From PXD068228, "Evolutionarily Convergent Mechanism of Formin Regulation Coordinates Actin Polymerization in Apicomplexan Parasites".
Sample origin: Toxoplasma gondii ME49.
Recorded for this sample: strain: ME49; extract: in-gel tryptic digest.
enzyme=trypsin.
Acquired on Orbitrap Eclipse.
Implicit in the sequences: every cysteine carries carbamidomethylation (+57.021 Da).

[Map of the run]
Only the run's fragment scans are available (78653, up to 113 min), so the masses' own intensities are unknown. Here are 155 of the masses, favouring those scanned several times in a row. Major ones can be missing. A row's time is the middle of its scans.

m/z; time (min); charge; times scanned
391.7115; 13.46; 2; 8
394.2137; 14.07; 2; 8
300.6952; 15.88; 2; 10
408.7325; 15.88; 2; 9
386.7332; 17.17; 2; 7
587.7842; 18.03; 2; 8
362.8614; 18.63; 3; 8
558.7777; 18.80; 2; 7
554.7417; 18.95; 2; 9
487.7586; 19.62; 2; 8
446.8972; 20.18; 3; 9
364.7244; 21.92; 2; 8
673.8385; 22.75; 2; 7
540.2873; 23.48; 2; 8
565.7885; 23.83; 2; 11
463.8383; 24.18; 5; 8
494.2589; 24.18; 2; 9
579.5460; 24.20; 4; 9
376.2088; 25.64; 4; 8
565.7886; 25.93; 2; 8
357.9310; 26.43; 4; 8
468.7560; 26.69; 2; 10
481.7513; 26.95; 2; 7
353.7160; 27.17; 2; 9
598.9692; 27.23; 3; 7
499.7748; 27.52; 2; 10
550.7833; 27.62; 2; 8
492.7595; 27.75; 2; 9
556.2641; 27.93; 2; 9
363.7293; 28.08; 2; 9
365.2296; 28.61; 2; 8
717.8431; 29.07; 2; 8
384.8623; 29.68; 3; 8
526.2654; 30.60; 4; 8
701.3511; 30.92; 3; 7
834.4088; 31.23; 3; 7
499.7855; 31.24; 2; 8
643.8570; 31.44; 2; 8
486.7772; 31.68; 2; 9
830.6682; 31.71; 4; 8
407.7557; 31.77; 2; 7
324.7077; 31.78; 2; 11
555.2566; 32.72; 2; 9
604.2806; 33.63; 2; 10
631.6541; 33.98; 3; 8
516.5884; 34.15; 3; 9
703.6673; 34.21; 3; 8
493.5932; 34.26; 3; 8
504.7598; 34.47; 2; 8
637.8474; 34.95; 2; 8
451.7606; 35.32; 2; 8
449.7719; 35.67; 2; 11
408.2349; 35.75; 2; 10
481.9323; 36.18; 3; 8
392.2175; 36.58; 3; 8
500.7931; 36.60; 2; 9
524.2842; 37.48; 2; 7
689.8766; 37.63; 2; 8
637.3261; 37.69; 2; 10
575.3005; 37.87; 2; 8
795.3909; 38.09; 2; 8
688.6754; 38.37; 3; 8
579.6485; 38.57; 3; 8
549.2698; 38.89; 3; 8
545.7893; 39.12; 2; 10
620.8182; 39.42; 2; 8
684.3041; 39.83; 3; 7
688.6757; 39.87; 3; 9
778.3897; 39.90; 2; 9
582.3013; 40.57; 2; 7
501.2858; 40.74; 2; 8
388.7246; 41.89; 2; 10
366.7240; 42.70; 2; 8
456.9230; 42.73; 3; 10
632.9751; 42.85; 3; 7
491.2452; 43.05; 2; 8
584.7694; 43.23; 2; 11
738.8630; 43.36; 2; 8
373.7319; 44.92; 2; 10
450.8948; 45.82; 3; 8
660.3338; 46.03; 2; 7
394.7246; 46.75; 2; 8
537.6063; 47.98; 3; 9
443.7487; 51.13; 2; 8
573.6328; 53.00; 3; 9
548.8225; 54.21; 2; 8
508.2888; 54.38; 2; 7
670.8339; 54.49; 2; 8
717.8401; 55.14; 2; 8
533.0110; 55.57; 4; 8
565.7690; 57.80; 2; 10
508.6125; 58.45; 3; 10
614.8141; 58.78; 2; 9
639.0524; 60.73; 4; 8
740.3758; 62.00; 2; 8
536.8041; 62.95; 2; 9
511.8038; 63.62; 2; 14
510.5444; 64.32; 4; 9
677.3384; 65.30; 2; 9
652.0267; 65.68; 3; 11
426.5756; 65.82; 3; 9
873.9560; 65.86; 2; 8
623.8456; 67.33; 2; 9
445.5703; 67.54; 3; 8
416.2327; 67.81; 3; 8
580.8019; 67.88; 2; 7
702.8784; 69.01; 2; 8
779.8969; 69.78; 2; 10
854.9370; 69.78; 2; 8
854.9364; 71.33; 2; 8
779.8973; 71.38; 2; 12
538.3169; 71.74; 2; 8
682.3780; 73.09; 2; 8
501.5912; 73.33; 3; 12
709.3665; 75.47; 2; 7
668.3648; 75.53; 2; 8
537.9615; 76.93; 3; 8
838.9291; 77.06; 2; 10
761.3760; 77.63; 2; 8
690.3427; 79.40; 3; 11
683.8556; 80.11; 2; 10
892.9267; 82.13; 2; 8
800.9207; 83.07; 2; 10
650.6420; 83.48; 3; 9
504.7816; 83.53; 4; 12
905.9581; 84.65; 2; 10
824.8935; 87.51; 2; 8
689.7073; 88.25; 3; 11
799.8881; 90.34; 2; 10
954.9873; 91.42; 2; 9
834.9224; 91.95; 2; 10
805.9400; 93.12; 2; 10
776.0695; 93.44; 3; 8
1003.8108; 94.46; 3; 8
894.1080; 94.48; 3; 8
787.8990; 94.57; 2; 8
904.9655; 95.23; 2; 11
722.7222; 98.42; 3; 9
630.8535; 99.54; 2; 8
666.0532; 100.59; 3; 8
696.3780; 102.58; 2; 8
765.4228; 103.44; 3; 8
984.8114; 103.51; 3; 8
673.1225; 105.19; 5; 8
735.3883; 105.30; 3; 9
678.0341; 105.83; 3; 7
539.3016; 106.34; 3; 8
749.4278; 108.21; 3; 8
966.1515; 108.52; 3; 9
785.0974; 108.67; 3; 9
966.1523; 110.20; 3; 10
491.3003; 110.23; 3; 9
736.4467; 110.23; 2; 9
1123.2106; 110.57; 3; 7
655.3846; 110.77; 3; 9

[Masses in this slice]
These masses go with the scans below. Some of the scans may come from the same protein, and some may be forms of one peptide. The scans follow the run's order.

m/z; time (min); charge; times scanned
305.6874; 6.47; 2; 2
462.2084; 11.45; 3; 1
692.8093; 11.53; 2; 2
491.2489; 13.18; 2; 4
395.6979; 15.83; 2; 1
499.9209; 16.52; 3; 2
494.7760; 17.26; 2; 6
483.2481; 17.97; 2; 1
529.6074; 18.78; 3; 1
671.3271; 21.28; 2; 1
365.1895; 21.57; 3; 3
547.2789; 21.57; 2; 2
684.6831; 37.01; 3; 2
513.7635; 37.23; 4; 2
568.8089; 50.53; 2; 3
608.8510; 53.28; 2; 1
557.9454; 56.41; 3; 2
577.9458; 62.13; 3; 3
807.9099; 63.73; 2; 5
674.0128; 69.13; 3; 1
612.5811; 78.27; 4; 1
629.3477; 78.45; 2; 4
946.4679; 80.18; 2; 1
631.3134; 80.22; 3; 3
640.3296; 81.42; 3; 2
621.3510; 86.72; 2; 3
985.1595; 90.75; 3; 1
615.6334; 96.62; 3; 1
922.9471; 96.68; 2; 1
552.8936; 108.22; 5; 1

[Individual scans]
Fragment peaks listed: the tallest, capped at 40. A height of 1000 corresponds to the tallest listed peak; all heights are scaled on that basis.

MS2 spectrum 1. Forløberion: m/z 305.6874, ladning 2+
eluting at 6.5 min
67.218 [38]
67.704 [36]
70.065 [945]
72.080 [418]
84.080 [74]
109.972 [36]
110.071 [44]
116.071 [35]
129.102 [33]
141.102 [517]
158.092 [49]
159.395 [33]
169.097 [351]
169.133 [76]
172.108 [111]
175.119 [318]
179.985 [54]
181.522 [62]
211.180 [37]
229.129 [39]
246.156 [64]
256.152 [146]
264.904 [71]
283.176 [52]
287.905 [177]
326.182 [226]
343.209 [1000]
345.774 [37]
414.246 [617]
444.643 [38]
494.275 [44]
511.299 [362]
Assignment: unknown

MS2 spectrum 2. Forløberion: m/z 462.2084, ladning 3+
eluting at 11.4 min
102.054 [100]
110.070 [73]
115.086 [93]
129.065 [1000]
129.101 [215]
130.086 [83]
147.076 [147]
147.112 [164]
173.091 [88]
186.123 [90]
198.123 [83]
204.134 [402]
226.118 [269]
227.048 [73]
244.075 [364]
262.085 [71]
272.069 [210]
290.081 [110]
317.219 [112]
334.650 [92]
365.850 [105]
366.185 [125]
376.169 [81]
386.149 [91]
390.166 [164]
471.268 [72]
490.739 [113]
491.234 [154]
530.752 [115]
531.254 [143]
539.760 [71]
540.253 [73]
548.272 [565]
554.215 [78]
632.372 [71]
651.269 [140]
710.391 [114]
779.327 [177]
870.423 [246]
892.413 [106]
Assignment: ECPQCHQQIGK
Match confidence: secure
Other candidates: -
Protein: Uncharacterized protein (TGME49_235340, S8EWI7)
Peak assignments: a1 (102.054), immonium H (110.070), y1-H2O (129.101), y1-NH3 (130.086), y1 (147.112), y2-H2O (186.123), y2 (204.134), a2 (262.085), b2-H2O (272.069), b2 (290.081), y3 (317.219), y9+++ (365.850), y9+++ iso1 (366.185), internal CPQ (386.149), y8-NH3++ (491.234), y9-NH3++ (539.760), y9++ (548.272), internal QCHQ (554.215), internal PQCHQ (651.269), y6 (710.391), internal PQCHQQ (779.327), y7 (870.423)

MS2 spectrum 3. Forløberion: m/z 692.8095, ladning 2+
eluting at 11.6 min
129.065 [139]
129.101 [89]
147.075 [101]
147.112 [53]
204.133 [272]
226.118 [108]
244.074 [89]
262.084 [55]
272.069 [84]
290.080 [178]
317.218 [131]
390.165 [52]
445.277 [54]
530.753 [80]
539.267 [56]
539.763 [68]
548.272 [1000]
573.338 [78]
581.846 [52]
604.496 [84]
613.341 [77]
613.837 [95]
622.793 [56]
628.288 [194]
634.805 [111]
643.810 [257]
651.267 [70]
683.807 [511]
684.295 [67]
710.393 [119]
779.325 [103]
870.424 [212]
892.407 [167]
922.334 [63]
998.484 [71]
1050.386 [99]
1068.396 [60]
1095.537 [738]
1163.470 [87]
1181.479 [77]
The same neutral mass as scan 2, in a different charge state and at about the same time. Recurring here: scan 2's b2, y1, y2, y3, y6, y7 and y9++.
Assignment: ECPQCHQQIGK
Match confidence: secure
Other candidates: -
Protein: Uncharacterized protein (TGME49_235340, S8EWI7)
Peak assignments: y1-H2O (129.101), y1 (147.112), y2 (204.133), internal PQ (226.118), a2 (262.084), b2-H2O (272.069), b2 (290.080), y3 (317.218), y4 (445.277), y9-NH3++ (539.763), y9++ (548.272), y5 (573.338), y10++ (628.288), internal PQCHQ (651.267), parent-H2O++ (683.807), parent-NH3++ (684.295), y6 (710.393), internal PQCHQQ (779.325), y7 (870.424), b7-H2O (922.334), y8 (998.484), b8-H2O (1050.386), b8 (1068.396), y9 (1095.537), b9-H2O (1163.470), b9 (1181.479)

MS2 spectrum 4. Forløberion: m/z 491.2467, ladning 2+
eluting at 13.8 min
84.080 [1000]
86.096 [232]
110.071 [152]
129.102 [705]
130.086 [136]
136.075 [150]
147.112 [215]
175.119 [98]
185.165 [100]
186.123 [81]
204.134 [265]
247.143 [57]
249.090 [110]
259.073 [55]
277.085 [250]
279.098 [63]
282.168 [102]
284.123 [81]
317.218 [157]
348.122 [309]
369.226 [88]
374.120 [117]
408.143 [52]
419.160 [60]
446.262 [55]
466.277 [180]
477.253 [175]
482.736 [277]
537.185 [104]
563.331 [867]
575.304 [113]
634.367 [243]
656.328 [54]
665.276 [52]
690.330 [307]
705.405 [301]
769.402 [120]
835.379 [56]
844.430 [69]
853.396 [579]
Assignment: M[Oxidation]EAAPPPPR
Match confidence: secure
Other candidates: -
Protein: Uncharacterized protein (TGME49_235340, S8EWI7)
Peak assignments: y1 (175.119), a2 (249.090), b2-H2O (259.073), b2 (277.085), y5++ (282.168), b3-CH4SO (284.123), b3 (348.122), y3 (369.226), b4 (419.160), y4 (466.277), parent-NH3++ (482.736), y5 (563.331), y6 (634.367), y7 (705.405)

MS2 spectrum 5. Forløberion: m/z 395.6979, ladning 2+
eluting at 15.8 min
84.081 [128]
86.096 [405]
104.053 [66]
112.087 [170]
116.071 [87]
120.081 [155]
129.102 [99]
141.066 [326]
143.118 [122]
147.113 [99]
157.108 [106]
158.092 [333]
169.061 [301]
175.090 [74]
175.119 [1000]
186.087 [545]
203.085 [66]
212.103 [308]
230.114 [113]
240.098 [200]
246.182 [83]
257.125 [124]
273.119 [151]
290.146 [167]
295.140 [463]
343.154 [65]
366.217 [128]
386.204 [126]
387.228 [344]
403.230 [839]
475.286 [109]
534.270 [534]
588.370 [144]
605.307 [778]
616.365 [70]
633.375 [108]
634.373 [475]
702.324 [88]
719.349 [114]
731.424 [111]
Assignment: ANAMLDR
Match confidence: secure
Other candidates: -
Protein: Uncharacterized protein (TGME49_235340, S8EWI7)
Peak assignments: immonium L/I (86.096), immonium M (104.053), immonium R-NH3 (112.087), y1-H2O (157.108), a2 (158.092), b2-NH3 (169.061), internal AM-CO (175.090), y1 (175.119), b2 (186.087), internal AM (203.085), b3-NH3 (240.098), b3 (257.125), y2-NH3 (273.119), y2 (290.146), y3-NH3 (386.204), y3 (403.230), y4 (534.270), y5 (605.307), y6-NH3 (702.324), y6 (719.349)

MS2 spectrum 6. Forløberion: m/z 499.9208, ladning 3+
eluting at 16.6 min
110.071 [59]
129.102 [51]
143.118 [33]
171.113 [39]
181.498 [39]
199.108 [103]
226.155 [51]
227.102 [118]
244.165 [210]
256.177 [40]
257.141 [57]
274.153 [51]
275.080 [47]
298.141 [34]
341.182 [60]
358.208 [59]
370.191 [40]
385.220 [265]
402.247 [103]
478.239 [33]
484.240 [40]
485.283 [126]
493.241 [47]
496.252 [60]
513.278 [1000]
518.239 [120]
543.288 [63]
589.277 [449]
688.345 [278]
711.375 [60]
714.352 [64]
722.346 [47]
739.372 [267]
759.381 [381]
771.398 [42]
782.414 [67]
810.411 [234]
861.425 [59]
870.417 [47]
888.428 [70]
Assignment: RVEQPEAVACNPK
Match confidence: secure
Other candidates: -
Protein: Uncharacterized protein (TGME49_235340, S8EWI7)
Peak assignments: y1-H2O (129.102), internal AV-CO (143.118), internal AV (171.113), internal PE-CO (199.108), y2-H2O (226.155), internal PE (227.102), y2 (244.165), b2 (256.177), b4++ (257.141), internal CN (275.080), internal PEA (298.141), y3-NH3 (341.182), y3 (358.208), b6++ (370.191), b3 (385.220), y9-H2O++ (484.240), a4 (485.283), y9++ (493.241), b4-NH3 (496.252), b4 (513.278), y4 (518.239), y5 (589.277), y6 (688.345), a6 (711.375), b6-NH3 (722.346), b6 (739.372), y7 (759.381), a7 (782.414), b7 (810.411), y8-H2O (870.417), y8 (888.428)

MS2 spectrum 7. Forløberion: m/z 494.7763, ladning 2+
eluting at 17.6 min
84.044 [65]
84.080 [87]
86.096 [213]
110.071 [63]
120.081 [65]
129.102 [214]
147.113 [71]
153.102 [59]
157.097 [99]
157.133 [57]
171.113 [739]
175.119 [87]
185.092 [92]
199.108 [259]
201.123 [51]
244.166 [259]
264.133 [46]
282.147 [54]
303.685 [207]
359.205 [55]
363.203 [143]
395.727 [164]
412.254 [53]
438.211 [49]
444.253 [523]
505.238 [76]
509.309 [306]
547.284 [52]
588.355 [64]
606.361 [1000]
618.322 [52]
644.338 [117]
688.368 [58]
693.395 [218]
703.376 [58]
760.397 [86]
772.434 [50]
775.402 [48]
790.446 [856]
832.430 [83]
Assignment: TPPSPPPAPK
Match confidence: secure
Other candidates: -
Protein: Uncharacterized protein (TGME49_235340, S8EWI7)
Peak assignments: immonium K-NH3 (84.080), y1-H2O (129.102), y1 (147.113), internal PS-CO (157.097), a2 (171.113), internal PS (185.092), b2 (199.108), y2 (244.166), internal PPS-H2O (264.133), internal PPS (282.147), y6++ (303.685), internal PPPA (363.203), y8++ (395.727), y4 (412.254), y9++ (444.253), y5 (509.309), internal PSPPPA (547.284), y6 (606.361), y7 (693.395), y8-H2O (772.434), y8 (790.446)

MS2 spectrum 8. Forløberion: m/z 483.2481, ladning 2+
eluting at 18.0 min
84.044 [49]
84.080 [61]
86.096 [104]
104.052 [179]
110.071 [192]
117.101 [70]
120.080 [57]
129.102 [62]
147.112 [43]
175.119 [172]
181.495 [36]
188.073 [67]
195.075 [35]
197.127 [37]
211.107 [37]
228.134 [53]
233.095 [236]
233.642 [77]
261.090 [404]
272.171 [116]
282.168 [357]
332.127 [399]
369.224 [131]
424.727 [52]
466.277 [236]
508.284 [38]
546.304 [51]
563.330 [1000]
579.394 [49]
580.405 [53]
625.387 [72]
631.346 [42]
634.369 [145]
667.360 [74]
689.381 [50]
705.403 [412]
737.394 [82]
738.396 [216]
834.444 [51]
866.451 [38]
Compared with scan 4, the neutral mass is about 16.00 Da lighter. The peaks in common include that scan's y1, y3, y4, y5, y5++, y6 and y7. Shifted by that mass: scan 4's b2 to 261.090, b3 to 332.127.
Assignment: MEAAPPPPR
Match confidence: secure
Other candidates: -
Protein: Uncharacterized protein (TGME49_235340, S8EWI7)
Peak assignments: immonium E-H2O (84.044), immonium M (104.052), y1 (175.119), a2 (233.095), y4++ (233.642), b2 (261.090), y2 (272.171), y5++ (282.168), b3 (332.127), y3 (369.224), y4 (466.277), y5-NH3 (546.304), y5 (563.330), y6 (634.369), y7 (705.403), y8 (834.444)

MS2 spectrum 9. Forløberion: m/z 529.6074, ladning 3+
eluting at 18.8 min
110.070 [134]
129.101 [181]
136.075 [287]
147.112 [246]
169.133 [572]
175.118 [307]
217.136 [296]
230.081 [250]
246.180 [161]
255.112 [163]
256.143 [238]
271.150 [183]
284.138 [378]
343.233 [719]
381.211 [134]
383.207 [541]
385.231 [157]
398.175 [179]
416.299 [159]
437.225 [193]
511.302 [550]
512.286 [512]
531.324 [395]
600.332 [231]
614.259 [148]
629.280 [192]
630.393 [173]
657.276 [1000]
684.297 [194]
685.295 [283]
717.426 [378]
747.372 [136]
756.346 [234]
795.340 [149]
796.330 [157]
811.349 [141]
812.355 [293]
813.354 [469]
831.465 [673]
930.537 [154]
Assignment: RGGPCEVNSVDLKR
Match confidence: secure
Other candidates: -
Protein: Uncharacterized protein (TGME49_235340, S8EWI7)
Peak assignments: y1 (175.118), b3 (271.150), y3 (416.299), y4 (531.324), a6 (629.280), y5 (630.393), b6 (657.276), y6 (717.426), b7 (756.346), y7 (831.465), y8 (930.537)

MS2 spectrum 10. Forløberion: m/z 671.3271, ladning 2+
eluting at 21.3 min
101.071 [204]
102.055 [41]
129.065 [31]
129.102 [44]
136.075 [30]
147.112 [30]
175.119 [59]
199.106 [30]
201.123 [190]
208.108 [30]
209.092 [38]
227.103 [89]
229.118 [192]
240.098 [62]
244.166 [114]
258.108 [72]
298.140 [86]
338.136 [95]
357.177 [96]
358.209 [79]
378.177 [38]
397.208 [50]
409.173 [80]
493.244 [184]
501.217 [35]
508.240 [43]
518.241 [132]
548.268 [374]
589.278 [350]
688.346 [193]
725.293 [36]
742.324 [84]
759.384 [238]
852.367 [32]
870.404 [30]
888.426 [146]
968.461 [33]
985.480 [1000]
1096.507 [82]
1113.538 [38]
Relative to scan 6, the neutral mass is about 156.10 Da lighter. Shared peaks include that scan's y2, y3, y4, y5, y6, y7, y8 and y9++. Shifted by that mass: scan 6's b3 to 229.118 (b2 here), b4 to 357.177 (b3 here).
Assignment: VEQPEAVACNPK
Match confidence: secure
Other candidates: -
Protein: Uncharacterized protein (TGME49_235340, S8EWI7)
Peak assignments: immonium Q (101.071), immonium E (102.055), y1-H2O (129.102), y1 (147.112), a2 (201.123), internal PE-H2O (209.092), internal PE (227.103), b2 (229.118), internal EQ-H2O (240.098), y2 (244.166), internal EQ (258.108), internal PEA (298.140), b3 (357.177), y3 (358.209), internal PEAV (397.208), y9++ (493.244), y4-NH3 (501.217), y4 (518.241), y10-H2O++ (548.268), y5 (589.278), y6 (688.346), y7 (759.384), y8 (888.426), y9-NH3 (968.461), y9 (985.480), y10-NH3 (1096.507), y10 (1113.538)

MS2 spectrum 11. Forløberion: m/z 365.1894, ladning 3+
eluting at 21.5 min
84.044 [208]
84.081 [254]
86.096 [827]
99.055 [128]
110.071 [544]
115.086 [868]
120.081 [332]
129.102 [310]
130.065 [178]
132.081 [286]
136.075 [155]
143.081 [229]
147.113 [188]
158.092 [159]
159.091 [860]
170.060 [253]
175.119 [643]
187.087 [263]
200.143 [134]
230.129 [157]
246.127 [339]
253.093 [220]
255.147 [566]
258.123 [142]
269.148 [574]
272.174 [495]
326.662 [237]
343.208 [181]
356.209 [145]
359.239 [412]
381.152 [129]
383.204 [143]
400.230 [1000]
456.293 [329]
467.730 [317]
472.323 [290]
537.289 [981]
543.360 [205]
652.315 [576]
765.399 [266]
Assignment: AAWIDHGAPR
Match confidence: secure
Other candidates: -
Protein: Uncharacterized protein (TGME49_235340, S8EWI7)
Peak assignments: immonium L/I (86.096), immonium H (110.071), a2 (115.086), b2 (143.081), y1-NH3 (158.092), immonium W (159.091), y1 (175.119), internal AW-CO (230.129), internal DH (253.093), y2-NH3 (255.147), internal AW (258.123), y5++ (269.148), y2 (272.174), y6++ (326.662), y3 (343.208), internal DHGA (381.152), y7++ (383.204), y4 (400.230), y8-NH3++ (467.730), y5 (537.289), y6 (652.315), y7 (765.399)

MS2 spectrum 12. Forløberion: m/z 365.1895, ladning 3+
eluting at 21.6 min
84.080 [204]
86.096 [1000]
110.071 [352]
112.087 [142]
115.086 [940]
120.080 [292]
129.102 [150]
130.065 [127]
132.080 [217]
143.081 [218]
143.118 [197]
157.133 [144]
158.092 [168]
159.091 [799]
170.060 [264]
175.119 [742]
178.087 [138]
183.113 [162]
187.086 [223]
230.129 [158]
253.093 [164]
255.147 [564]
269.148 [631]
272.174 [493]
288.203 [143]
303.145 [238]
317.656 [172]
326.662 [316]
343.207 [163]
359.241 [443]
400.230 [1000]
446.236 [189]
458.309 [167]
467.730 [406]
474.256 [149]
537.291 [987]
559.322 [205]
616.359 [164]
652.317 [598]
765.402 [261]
The same precursor as scan 11 and at about the same time. Shared peaks include scan 11's y2, y3, y4, y5, y5++, y6, y6++ and y7.
Assignment: AAWIDHGAPR
Match confidence: secure
Other candidates: -
Protein: Uncharacterized protein (TGME49_235340, S8EWI7)
Peak assignments: immonium L/I (86.096), immonium H (110.071), immonium R-NH3 (112.087), a2 (115.086), b2 (143.081), y1-NH3 (158.092), immonium W (159.091), y1 (175.119), internal DH (253.093), y2-NH3 (255.147), y5++ (269.148), y2 (272.174), y6-H2O++ (317.656), y6++ (326.662), y3 (343.207), y4 (400.230), y8-NH3++ (467.730), y5 (537.291), y6 (652.317), y7 (765.402)

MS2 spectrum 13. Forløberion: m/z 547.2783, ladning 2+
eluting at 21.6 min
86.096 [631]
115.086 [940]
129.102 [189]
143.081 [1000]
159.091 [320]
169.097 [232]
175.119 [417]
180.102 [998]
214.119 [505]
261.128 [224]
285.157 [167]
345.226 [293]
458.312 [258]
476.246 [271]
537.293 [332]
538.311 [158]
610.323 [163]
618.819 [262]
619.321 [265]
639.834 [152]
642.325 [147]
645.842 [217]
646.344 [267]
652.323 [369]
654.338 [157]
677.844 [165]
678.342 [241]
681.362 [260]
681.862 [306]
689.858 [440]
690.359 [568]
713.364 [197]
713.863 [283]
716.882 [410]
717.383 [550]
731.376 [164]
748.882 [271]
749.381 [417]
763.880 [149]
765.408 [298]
Same neutral mass as scan 11, in a different charge state and at about the same time. The peaks in common include that scan's b2, y1, y5, y6 and y7.
Assignment: AAWIDHGAPR
Match confidence: secure
Other candidates: -
Protein: Uncharacterized protein (TGME49_235340, S8EWI7)
Peak assignments: immonium L/I (86.096), a2 (115.086), b2 (143.081), immonium W (159.091), y1 (175.119), y8++ (476.246), y5 (537.293), y6 (652.323), y7 (765.408)

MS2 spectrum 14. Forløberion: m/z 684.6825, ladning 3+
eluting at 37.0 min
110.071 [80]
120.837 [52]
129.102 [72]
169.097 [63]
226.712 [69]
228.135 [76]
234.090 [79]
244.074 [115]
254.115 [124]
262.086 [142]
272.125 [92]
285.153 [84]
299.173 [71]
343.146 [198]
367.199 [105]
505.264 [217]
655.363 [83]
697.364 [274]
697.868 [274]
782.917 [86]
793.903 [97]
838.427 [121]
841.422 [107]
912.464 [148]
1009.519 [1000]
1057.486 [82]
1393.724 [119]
Assignment: CTVQGLPSSLPAGETGHGKR
Match confidence: probable
Other candidates: -
Protein: Uncharacterized protein (TGME49_235340, S8EWI7)
Peak assignments: immonium H (110.071), internal PA (169.097), internal VQ (228.135), a2 (234.090), b2-H2O (244.074), internal PSS-H2O (254.115), b2 (262.086), internal PSS (272.125), internal QGL (299.173), b3-H2O (343.146), y10++ (505.264), y6 (655.363), y14++ (697.364), y14++ iso1 (697.868), y8 (841.422), y9 (912.464), y10 (1009.519), y14 (1393.724)

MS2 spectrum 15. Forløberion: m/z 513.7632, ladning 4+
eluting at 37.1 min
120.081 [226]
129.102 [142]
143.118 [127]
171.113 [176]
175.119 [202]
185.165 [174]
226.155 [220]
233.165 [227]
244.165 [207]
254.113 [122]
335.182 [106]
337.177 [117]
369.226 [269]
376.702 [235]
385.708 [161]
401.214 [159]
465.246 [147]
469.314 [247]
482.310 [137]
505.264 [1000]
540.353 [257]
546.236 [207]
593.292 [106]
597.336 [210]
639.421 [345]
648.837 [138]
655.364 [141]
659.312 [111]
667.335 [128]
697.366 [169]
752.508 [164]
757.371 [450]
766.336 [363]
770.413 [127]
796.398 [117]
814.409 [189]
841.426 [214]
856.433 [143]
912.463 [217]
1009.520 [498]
Same neutral mass as scan 14, at another charge and at about the same time. Shared peaks include scan 14's y6, y8, y9, y10, y10++ and y14++.
Assignment: CTVQGLPSSLPAGETGHGKR
Match confidence: probable
Other candidates: -
Protein: Uncharacterized protein (TGME49_235340, S8EWI7)
Peak assignments: y1 (175.119), y10+++ (337.177), y14+++ (465.246), y10++ (505.264), b5 (546.236), y13++ (648.837), y6 (655.364), b6 (659.312), y14++ (697.366), y8 (841.426), y9 (912.463), y10 (1009.520)

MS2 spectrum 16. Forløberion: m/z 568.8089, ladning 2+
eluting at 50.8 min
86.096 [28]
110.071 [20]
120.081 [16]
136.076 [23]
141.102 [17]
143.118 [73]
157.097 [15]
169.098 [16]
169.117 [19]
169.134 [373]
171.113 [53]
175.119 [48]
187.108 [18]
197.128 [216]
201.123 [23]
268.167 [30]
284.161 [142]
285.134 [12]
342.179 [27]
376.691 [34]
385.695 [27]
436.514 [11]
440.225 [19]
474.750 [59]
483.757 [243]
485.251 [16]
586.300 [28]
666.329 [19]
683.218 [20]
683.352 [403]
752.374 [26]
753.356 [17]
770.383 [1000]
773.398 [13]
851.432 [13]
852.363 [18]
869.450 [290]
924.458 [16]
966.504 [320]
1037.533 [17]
Assignment: VAPVSPTFYR
Match confidence: secure
Other candidates: -
Protein: Uncharacterized protein (TGME49_235340, S8EWI7)
Peak assignments: immonium F (120.081), immonium Y (136.076), internal AP-CO (141.102), a2 (143.118), internal AP (169.098), internal PV-CO (169.134), b2 (171.113), y1 (175.119), internal VS (187.108), internal PV (197.128), b3 (268.167), internal PVS (284.161), y5++ (342.179), y6-H2O++ (376.691), y6++ (385.695), y8-H2O++ (474.750), y8++ (483.757), y3 (485.251), y4 (586.300), y5-NH3 (666.329), y5 (683.352), y6-H2O (752.374), y6-NH3 (753.356), y6 (770.383), y7-H2O (851.432), y7 (869.450), y8 (966.504), y9 (1037.533)

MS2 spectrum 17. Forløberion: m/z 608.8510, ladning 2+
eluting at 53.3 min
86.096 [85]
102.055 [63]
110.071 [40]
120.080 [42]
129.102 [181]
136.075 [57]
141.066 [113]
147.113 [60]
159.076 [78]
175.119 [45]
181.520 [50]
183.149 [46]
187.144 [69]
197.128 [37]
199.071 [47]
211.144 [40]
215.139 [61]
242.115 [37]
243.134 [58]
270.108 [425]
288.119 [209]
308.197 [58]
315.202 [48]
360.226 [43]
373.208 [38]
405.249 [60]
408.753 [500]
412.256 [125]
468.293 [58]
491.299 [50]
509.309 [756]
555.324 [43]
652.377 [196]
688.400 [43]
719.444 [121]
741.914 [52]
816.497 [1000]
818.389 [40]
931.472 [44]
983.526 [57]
Assignment: ASELPPIPPPAK
Match confidence: secure
Other candidates: -
Protein: Uncharacterized protein (TGME49_235340, S8EWI7)
Peak assignments: immonium L/I (86.096), immonium E (102.055), y1-H2O (129.102), b2-H2O (141.066), y1 (147.113), b2 (159.076), internal LP-CO (183.149), internal LP (211.144), internal EL-CO (215.139), internal EL (243.134), b3-H2O (270.108), b3 (288.119), internal LPP (308.197), y3 (315.202), y7++ (360.226), internal PPIP (405.249), y8++ (408.753), y4 (412.256), y5 (509.309), y7 (719.444), y8 (816.497)
Looks chimeric with: GPSAGANVSTPYAPSPVPR/3 at m/z 608.98, with y1 (175.119), b3 (242.115), y4 (468.293), y5 (555.324), y6 (652.377), y9 (983.526)

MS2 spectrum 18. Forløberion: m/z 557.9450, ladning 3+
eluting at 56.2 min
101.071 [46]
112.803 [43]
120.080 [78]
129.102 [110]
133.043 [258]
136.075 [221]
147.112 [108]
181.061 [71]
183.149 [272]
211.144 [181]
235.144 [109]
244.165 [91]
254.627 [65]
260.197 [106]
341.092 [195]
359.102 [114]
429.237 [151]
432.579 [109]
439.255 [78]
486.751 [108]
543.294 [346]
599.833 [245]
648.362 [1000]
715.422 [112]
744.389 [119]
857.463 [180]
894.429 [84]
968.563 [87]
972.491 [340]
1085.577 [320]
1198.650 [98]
Assignment: ESCPLLDICRPSPK
Match confidence: secure
Other candidates: -
Protein: Uncharacterized protein (TGME49_235340, S8EWI7)
Peak assignments: y1-H2O (129.102), immonium C(cam) (133.043), y1 (147.112), internal PL-CO (183.149), internal PL (211.144), y2 (244.165), b3-H2O (359.102), y7++ (429.237), y11+++ (432.579), internal PLLD (439.255), y8++ (486.751), y9++ (543.294), y10++ (599.833), y11++ (648.362), y6 (744.389), y7 (857.463), y8 (972.491), y9 (1085.577), y10 (1198.650)

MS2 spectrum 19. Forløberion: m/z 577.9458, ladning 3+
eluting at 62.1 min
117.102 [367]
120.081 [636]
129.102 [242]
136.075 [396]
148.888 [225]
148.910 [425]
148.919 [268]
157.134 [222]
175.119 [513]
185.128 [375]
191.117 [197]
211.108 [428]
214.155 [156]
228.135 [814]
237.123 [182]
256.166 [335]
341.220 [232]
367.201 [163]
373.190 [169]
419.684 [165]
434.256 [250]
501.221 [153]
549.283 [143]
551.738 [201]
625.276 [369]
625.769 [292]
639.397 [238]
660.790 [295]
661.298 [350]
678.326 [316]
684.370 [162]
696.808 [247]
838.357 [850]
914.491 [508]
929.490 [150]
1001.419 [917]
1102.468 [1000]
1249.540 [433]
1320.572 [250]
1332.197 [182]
Assignment: VQLAAFTYCEDMKR
Match confidence: secure
Other candidates: -
Protein: Uncharacterized protein (TGME49_235340, S8EWI7)
Peak assignments: immonium F (120.081), immonium Y (136.075), internal LA-CO (157.134), y1 (175.119), internal LA (185.128), b2-NH3 (211.108), b2 (228.135), internal LAA (256.166), b3 (341.220), y6++ (419.684), y3 (434.256), y7++ (501.221), y4 (549.283), y8++ (551.738), y9++ (625.276), y10++ (660.790), y5-NH3 (661.298), y5 (678.326), y6 (838.357), y7 (1001.419), y8 (1102.468), y9 (1249.540), y10 (1320.572)

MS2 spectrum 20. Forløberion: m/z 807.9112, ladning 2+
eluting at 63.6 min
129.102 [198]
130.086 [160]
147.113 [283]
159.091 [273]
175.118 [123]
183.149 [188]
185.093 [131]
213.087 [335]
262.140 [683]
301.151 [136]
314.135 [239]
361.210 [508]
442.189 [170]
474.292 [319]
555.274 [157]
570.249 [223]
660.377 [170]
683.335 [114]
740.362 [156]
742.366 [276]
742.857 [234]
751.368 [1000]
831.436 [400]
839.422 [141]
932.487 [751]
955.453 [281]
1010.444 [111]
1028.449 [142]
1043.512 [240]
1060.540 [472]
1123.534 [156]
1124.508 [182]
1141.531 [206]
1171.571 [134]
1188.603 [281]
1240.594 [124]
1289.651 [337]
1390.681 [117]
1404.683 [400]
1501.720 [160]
Assignment: IPDTQQTGNWLVDK
Match confidence: secure
Other candidates: -
Protein: Uncharacterized protein (TGME49_235340, S8EWI7)
Peak assignments: y1-H2O (129.102), y1-NH3 (130.086), y1 (147.113), immonium W (159.091), a2 (183.149), internal PD-CO (185.093), internal PD (213.087), y2 (262.140), internal PDT (314.135), y3 (361.210), y4 (474.292), b5 (555.274), internal PDTQQ (570.249), y5 (660.377), b6 (683.335), y13-H2O++ (742.366), y13-NH3++ (742.857), y13++ (751.368), y7 (831.436), y8 (932.487), b9 (955.453), y9-NH3 (1043.512), y9 (1060.540), b10-H2O (1123.534), b10-NH3 (1124.508), b10 (1141.531), y10-NH3 (1171.571), y10 (1188.603), y11 (1289.651), y12 (1404.683), y13 (1501.720)

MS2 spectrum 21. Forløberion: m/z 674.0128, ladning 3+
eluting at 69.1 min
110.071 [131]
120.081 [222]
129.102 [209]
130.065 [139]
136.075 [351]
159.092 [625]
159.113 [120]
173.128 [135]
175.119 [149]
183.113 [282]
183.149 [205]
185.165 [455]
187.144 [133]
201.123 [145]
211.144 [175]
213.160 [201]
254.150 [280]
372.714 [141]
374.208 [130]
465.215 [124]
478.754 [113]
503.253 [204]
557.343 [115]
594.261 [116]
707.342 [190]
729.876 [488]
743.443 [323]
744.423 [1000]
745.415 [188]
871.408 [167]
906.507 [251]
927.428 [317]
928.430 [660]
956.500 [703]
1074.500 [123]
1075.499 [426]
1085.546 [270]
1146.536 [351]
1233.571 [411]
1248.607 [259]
Assignment: VIEGYPLYEPDPALCRK
Match confidence: probable
Other candidates: -
Protein: Uncharacterized protein (TGME49_235340, S8EWI7)
Peak assignments: y1-H2O (129.102), immonium Y (136.075), a2 (185.165), b2 (213.160), y6++ (372.714), internal YPL (374.208), y8++ (478.754), internal PLYE (503.253), y12++ (729.876), y6 (744.423), y8 (956.500), y9 (1085.546), y10 (1248.607)

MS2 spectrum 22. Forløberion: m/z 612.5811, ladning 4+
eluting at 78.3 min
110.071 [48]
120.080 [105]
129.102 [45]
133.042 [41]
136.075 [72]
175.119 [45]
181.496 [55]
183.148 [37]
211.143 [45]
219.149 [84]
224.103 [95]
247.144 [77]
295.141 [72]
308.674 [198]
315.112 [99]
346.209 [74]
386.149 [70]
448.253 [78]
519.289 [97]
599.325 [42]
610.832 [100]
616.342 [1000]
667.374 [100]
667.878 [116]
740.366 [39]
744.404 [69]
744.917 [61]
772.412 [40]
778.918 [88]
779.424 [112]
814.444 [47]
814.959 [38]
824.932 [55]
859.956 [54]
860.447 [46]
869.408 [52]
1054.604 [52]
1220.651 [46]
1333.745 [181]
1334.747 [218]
Assignment: VFVLGPSHHVFLPGCALPASSVR
Match confidence: probable
Other candidates: -
Protein: Memo family protein (TGME49_227840, A0A125YPK9)
Peak assignments: immonium H (110.071), immonium F (120.080), immonium C(cam) (133.042), y1 (175.119), internal LP-CO (183.148), internal LP (211.143), a2 (219.149), b2 (247.144), y6++ (308.674), internal PGC (315.112), b3 (346.209), internal PGCA (386.149), y4 (448.253), y5 (519.289), b11++ (610.832), y6 (616.342), b12++ (667.374), b12++ iso1 (667.878), b14++ (744.404), b16++ (859.956), b11 (1220.651), b12 (1333.745), b12 iso1 (1334.747)

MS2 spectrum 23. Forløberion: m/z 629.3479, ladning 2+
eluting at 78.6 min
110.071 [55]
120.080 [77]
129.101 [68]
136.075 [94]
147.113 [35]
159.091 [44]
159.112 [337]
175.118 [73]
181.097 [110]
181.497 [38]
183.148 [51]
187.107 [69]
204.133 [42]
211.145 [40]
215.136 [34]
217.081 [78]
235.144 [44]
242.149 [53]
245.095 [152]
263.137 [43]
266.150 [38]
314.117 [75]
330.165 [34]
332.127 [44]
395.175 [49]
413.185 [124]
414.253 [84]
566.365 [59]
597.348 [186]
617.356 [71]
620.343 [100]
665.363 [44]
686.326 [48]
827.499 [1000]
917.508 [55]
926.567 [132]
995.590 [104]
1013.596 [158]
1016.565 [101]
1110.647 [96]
Assignment: M[Oxidation]PSVPLSLLER
Match confidence: secure
Other candidates: -
Protein: Uncharacterized protein (TGME49_235340, S8EWI7)
Peak assignments: internal SV-CO (159.112), y1 (175.118), b2-CH4SO (181.097), internal PL-CO (183.148), internal SV (187.107), internal PL (211.145), b2 (245.095), b3-H2O (314.117), b3 (332.127), b4-H2O (413.185), y7++ (414.253), parent-CH4SO++ (597.348), y5 (617.356), parent-H2O++ (620.343), y7 (827.499), y8 (926.567), y9-H2O (995.590), y9 (1013.596), y10 (1110.647)

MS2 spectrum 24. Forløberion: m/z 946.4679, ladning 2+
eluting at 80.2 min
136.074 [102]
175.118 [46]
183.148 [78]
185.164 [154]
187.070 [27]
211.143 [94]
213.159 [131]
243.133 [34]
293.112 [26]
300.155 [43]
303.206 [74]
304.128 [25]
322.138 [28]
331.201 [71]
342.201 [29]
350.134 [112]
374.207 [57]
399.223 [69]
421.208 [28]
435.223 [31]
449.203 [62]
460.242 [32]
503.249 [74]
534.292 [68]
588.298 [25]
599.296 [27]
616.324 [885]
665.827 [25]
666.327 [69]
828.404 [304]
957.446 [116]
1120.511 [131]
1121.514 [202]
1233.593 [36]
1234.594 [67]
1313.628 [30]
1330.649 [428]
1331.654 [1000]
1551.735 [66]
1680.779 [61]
Relative to scan 21, this peptide measures about 128.10 Da lighter. The peaks in common include that scan's b2. Shifted by that mass, divided by the ion's charge: scan 21's y6 to 616.324 (y5 here), y8 to 828.404 (y7 here), y9 to 957.446 (y8 here), y10 to 1120.511 (y9 here), y12++ to 665.827 (y11++ here).
Assignment: VIEGYPLYEPDPALCR
Match confidence: secure
Other candidates: -
Protein: Uncharacterized protein (TGME49_235340, S8EWI7)
Peak assignments: immonium Y (136.074), y1 (175.118), internal PL-CO (183.148), a2 (185.164), internal EG (187.070), internal PL (211.143), b2 (213.159), internal IE (243.133), internal YE (293.112), internal IEG (300.155), b3 (342.201), internal EGY (350.134), internal YPL (374.207), b4 (399.223), internal PLYE (503.249), y5-NH3 (599.296), y5 (616.324), y11++ (665.827), y7 (828.404), y8 (957.446), y9 (1120.511), y10 (1233.593), y11-NH3 (1313.628), y11 (1330.649)

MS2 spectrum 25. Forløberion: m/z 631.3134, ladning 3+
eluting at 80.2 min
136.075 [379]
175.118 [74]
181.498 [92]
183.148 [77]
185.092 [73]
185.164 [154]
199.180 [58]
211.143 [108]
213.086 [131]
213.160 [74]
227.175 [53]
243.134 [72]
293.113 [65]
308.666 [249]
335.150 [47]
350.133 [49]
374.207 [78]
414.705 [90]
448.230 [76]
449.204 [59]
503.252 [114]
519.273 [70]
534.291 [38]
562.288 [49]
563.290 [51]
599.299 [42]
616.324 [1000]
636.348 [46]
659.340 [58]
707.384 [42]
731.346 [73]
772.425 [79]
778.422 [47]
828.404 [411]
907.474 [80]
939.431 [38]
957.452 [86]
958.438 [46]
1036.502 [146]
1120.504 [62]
The same neutral mass as scan 24, at another charge and at about the same time. The peaks in common include scan 24's b2, y1, y5, y7, y8 and y9.
Assignment: VIEGYPLYEPDPALCR
Match confidence: secure
Other candidates: -
Protein: Uncharacterized protein (TGME49_235340, S8EWI7)
Peak assignments: immonium Y (136.075), y1 (175.118), internal PL-CO (183.148), internal PD-CO (185.092), a2 (185.164), internal PL (211.143), internal PD (213.086), b2 (213.160), internal IE (243.134), internal YE (293.113), y5++ (308.666), y2 (335.150), internal EGY (350.133), internal YPL (374.207), y7++ (414.705), y3 (448.230), internal PLYE (503.252), y4 (519.273), a5 (534.291), b5 (562.288), y5-NH3 (599.299), y5 (616.324), b6 (659.340), y6 (731.346), b7 (772.425), y7 (828.404), y8-H2O (939.431), y8 (957.452), y9 (1120.504)

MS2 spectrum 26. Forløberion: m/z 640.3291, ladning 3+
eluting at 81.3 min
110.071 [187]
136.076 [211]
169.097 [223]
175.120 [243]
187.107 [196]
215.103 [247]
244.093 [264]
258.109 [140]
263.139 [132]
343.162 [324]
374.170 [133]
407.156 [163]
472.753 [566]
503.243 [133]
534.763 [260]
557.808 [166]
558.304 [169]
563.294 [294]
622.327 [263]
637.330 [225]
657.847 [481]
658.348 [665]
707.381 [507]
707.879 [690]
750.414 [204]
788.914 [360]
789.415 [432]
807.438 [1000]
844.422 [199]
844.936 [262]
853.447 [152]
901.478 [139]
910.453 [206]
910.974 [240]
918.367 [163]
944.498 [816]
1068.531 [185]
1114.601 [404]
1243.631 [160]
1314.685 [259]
Assignment: VDQYVAEGIHGLAEYVR
Match confidence: secure
Other candidates: -
Protein: Uncharacterized protein (TGME49_235340, S8EWI7)
Peak assignments: immonium H (110.071), immonium Y (136.076), y1 (175.120), a2 (187.107), b2 (215.103), internal DQ (244.093), internal AEG (258.109), internal YV (263.139), b3 (343.162), internal DQY (407.156), y8++ (472.753), y10++ (557.808), y11++ (622.327), y5 (637.330), y12++ (657.847), y12++ iso1 (658.348), y13++ (707.381), y13++ iso1 (707.879), y6 (750.414), y14++ (788.914), y14++ iso1 (789.415), y7 (807.438), y15-NH3++ (844.422), y16++ (910.453), y8 (944.498), y10 (1114.601), y11 (1243.631), y12 (1314.685)

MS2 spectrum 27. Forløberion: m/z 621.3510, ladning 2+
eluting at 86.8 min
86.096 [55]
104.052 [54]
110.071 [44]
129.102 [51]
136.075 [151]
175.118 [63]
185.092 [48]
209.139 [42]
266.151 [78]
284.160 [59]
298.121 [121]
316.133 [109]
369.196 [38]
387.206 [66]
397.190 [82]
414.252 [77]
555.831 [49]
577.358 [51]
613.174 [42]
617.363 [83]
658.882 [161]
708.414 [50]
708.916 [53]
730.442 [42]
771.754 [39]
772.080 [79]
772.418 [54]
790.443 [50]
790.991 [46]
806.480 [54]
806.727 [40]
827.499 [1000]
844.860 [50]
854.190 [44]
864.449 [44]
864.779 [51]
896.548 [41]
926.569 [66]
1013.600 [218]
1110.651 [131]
Relative to scan 23, this peptide measures about 15.99 Da lighter. Shared peaks include that scan's y1, y5, y7, y7++, y8, y9 and y10. Moved by the same mass: that scan's b3 to 316.133.
Assignment: MPSVPLSLLER
Match confidence: secure
Other candidates: -
Protein: Uncharacterized protein (TGME49_235340, S8EWI7)
Peak assignments: immonium L/I (86.096), immonium M (104.052), y1 (175.118), internal PS (185.092), internal PSV-H2O (266.151), internal PSV (284.160), b3-H2O (298.121), b3 (316.133), b4-H2O (397.190), y7++ (414.252), y10++ (555.831), y5 (617.363), y6 (730.442), y7 (827.499), y8 (926.569), y9 (1013.600), y10 (1110.651)

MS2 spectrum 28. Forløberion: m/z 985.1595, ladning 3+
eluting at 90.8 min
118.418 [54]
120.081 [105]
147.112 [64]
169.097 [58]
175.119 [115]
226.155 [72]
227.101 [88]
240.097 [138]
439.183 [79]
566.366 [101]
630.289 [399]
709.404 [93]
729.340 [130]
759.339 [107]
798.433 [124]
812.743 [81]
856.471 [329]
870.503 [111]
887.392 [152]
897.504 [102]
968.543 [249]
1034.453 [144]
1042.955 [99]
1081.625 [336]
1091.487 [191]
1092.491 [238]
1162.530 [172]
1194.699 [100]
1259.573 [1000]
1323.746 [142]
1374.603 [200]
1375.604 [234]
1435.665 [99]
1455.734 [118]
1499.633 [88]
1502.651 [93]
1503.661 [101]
Assignment: IGILDKEGAALIEQQDPAGFQEYYER
Match confidence: secure
Other candidates: -
Protein: Memo family protein (TGME49_227840, A0A125YPK9)
Peak assignments: immonium F (120.081), internal PA (169.097), y1 (175.119), y4 (630.289), y5 (759.339), y6 (887.392), b9 (897.504), b10 (968.543), y7 (1034.453), b11 (1081.625), y8 (1091.487), y8 iso1 (1092.491), y9 (1162.530), b12 (1194.699), y10 (1259.573), b13 (1323.746), y11 (1374.603), y11 iso1 (1375.604), y12 (1502.651), y12 iso1 (1503.661)

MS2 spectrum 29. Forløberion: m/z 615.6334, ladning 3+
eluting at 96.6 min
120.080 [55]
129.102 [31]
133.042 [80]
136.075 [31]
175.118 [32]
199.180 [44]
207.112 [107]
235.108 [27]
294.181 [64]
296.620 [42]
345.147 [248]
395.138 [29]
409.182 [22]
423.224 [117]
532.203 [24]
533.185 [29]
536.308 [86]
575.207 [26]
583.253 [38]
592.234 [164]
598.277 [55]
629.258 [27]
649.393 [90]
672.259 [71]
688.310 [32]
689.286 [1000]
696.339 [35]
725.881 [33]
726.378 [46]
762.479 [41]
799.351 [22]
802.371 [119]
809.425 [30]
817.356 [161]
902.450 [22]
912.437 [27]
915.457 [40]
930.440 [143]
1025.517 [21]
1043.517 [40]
Assignment: SFCPPVELLIPPCCR
Match confidence: secure
Other candidates: -
Protein: Uncharacterized protein (TGME49_235340, S8EWI7)
Peak assignments: immonium F (120.080), immonium C(cam) (133.042), y1 (175.118), a2 (207.112), b2 (235.108), internal PPV (294.181), y4++ (296.620), y5++ (345.147), b3 (395.138), internal PPVE (423.224), internal PPVEL (536.308), y4-NH3 (575.207), y4 (592.234), internal PPVELL (649.393), y5-NH3 (672.259), b6 (688.310), y5 (689.286), y12++ (725.881), y12++ iso1 (726.378), b7-H2O (799.351), y6 (802.371), b7 (817.356), a8 (902.450), b8-H2O (912.437), y7 (915.457), b8 (930.440), b9-H2O (1025.517), b9 (1043.517)

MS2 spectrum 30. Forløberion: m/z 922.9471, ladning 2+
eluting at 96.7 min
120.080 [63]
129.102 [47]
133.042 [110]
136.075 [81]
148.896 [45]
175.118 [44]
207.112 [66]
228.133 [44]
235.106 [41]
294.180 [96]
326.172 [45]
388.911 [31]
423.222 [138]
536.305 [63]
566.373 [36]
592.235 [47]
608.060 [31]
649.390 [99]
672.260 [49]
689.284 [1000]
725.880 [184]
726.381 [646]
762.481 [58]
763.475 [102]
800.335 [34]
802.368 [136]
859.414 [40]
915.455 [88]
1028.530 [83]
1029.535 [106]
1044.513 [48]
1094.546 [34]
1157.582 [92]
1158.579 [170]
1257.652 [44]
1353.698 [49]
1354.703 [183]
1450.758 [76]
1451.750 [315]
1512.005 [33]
Same neutral mass as scan 29, at another charge and at about the same time. The peaks in common include scan 29's b2, y1, y4, y5, y6, y7 and y12++.
Assignment: SFCPPVELLIPPCCR
Match confidence: secure
Other candidates: -
Protein: Uncharacterized protein (TGME49_235340, S8EWI7)
Peak assignments: immonium F (120.080), immonium C(cam) (133.042), y1 (175.118), a2 (207.112), b2 (235.106), internal PPV (294.180), internal PVE (326.172), internal PPVE (423.222), internal PPVEL (536.305), y4 (592.235), internal PPVELL (649.390), y5-NH3 (672.260), y5 (689.284), y12++ (725.880), y6 (802.368), y7 (915.455), y8 (1028.530), y8 iso1 (1029.535), y9 (1157.582), y11 (1353.698), y12 (1450.758)

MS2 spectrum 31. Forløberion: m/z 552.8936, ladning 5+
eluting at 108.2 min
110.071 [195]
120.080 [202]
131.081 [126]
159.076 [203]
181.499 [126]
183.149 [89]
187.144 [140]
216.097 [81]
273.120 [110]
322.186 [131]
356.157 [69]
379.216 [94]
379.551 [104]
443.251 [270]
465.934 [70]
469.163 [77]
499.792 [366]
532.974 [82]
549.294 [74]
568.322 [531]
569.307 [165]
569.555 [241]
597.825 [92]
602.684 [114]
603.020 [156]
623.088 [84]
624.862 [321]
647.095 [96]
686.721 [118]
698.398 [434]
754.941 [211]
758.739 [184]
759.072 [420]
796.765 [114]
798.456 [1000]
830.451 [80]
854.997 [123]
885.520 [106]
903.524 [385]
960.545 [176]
Assignment: TGNTICGHNPISIFLHLLEASGRPR
Match confidence: secure
Other candidates: -
Protein: Memo family protein (TGME49_227840, A0A125YPK9)
Peak assignments: immonium H (110.071), immonium F (120.080), a2 (131.081), b2 (159.076), internal NT (216.097), b3 (273.120), y6++ (322.186), b4-H2O (356.157), y10+++ (379.216), y10+++ iso1 (379.551), y8++ (443.251), y12+++ (465.934), internal CGHN (469.163), y9++ (499.792), parent-H2O^5 (549.294), y10++ (568.322), y16+++ (602.684), y16+++ iso1 (603.020), y11++ (624.862), y12++ (698.398), y13++ (754.941), y20+++ (758.739), y20+++ iso1 (759.072), y14++ (798.456), y15++ (854.997), y16++ (903.524), y17++ (960.545)

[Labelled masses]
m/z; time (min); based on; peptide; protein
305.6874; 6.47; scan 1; unknown; -
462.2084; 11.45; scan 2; ECPQCHQQIGK; Uncharacterized protein (S8EWI7)
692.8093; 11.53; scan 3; ECPQCHQQIGK; Uncharacterized protein (S8EWI7)
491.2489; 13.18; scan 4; M[Oxidation]EAAPPPPR; Uncharacterized protein (S8EWI7)
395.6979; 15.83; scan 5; ANAMLDR; Uncharacterized protein (S8EWI7)
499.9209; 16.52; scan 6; RVEQPEAVACNPK; Uncharacterized protein (S8EWI7)
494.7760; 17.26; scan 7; TPPSPPPAPK; Uncharacterized protein (S8EWI7)
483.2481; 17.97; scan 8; MEAAPPPPR; Uncharacterized protein (S8EWI7)
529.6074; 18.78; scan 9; RGGPCEVNSVDLKR; Uncharacterized protein (S8EWI7)
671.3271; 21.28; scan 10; VEQPEAVACNPK; Uncharacterized protein (S8EWI7)
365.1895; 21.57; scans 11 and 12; AAWIDHGAPR; Uncharacterized protein (S8EWI7)
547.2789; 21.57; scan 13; AAWIDHGAPR; Uncharacterized protein (S8EWI7)
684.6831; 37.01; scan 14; CTVQGLPSSLPAGETGHGKR; Uncharacterized protein (S8EWI7)
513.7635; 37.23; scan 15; CTVQGLPSSLPAGETGHGKR; Uncharacterized protein (S8EWI7)
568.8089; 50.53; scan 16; VAPVSPTFYR; Uncharacterized protein (S8EWI7)
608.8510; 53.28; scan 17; ASELPPIPPPAK; Uncharacterized protein (S8EWI7)
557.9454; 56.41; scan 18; ESCPLLDICRPSPK; Uncharacterized protein (S8EWI7)
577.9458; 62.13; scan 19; VQLAAFTYCEDMKR; Uncharacterized protein (S8EWI7)
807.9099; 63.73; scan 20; IPDTQQTGNWLVDK; Uncharacterized protein (S8EWI7)
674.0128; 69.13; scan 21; VIEGYPLYEPDPALCRK; Uncharacterized protein (S8EWI7)
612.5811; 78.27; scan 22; VFVLGPSHHVFLPGCALPASSVR; Memo family protein (A0A125YPK9)
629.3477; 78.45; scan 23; M[Oxidation]PSVPLSLLER; Uncharacterized protein (S8EWI7)
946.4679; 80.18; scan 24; VIEGYPLYEPDPALCR; Uncharacterized protein (S8EWI7)
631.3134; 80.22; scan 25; VIEGYPLYEPDPALCR; Uncharacterized protein (S8EWI7)
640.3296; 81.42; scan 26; VDQYVAEGIHGLAEYVR; Uncharacterized protein (S8EWI7)
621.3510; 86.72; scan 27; MPSVPLSLLER; Uncharacterized protein (S8EWI7)
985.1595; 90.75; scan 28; IGILDKEGAALIEQQDPAGFQEYYER; Memo family protein (A0A125YPK9)
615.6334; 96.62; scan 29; SFCPPVELLIPPCCR; Uncharacterized protein (S8EWI7)
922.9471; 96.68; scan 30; SFCPPVELLIPPCCR; Uncharacterized protein (S8EWI7)
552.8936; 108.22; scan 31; TGNTICGHNPISIFLHLLEASGRPR; Memo family protein (A0A125YPK9)

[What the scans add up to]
- Scans 2, 3, 4, 5, 6, 7, 8, 9, 10, 11, 12, 13, 14, 15, 16, 17, 18, 19, 20, 21, 23, 24, 25, 26, 27, 29 and 30: 19 peptides of Uncharacterized protein (TGME49_235340, S8EWI7). These scans cover residues 222-241, 260-270, 302-315, 320-333, 442-458, 471-487, 516-545, 551-612, 681-703 and 705-714 of its 720 residues.
- Scans 22, 28 and 31: 3 peptides of Memo family protein (TGME49_227840, A0A125YPK9). These scans cover residues 70-92 and 211-261 of its 302 residues.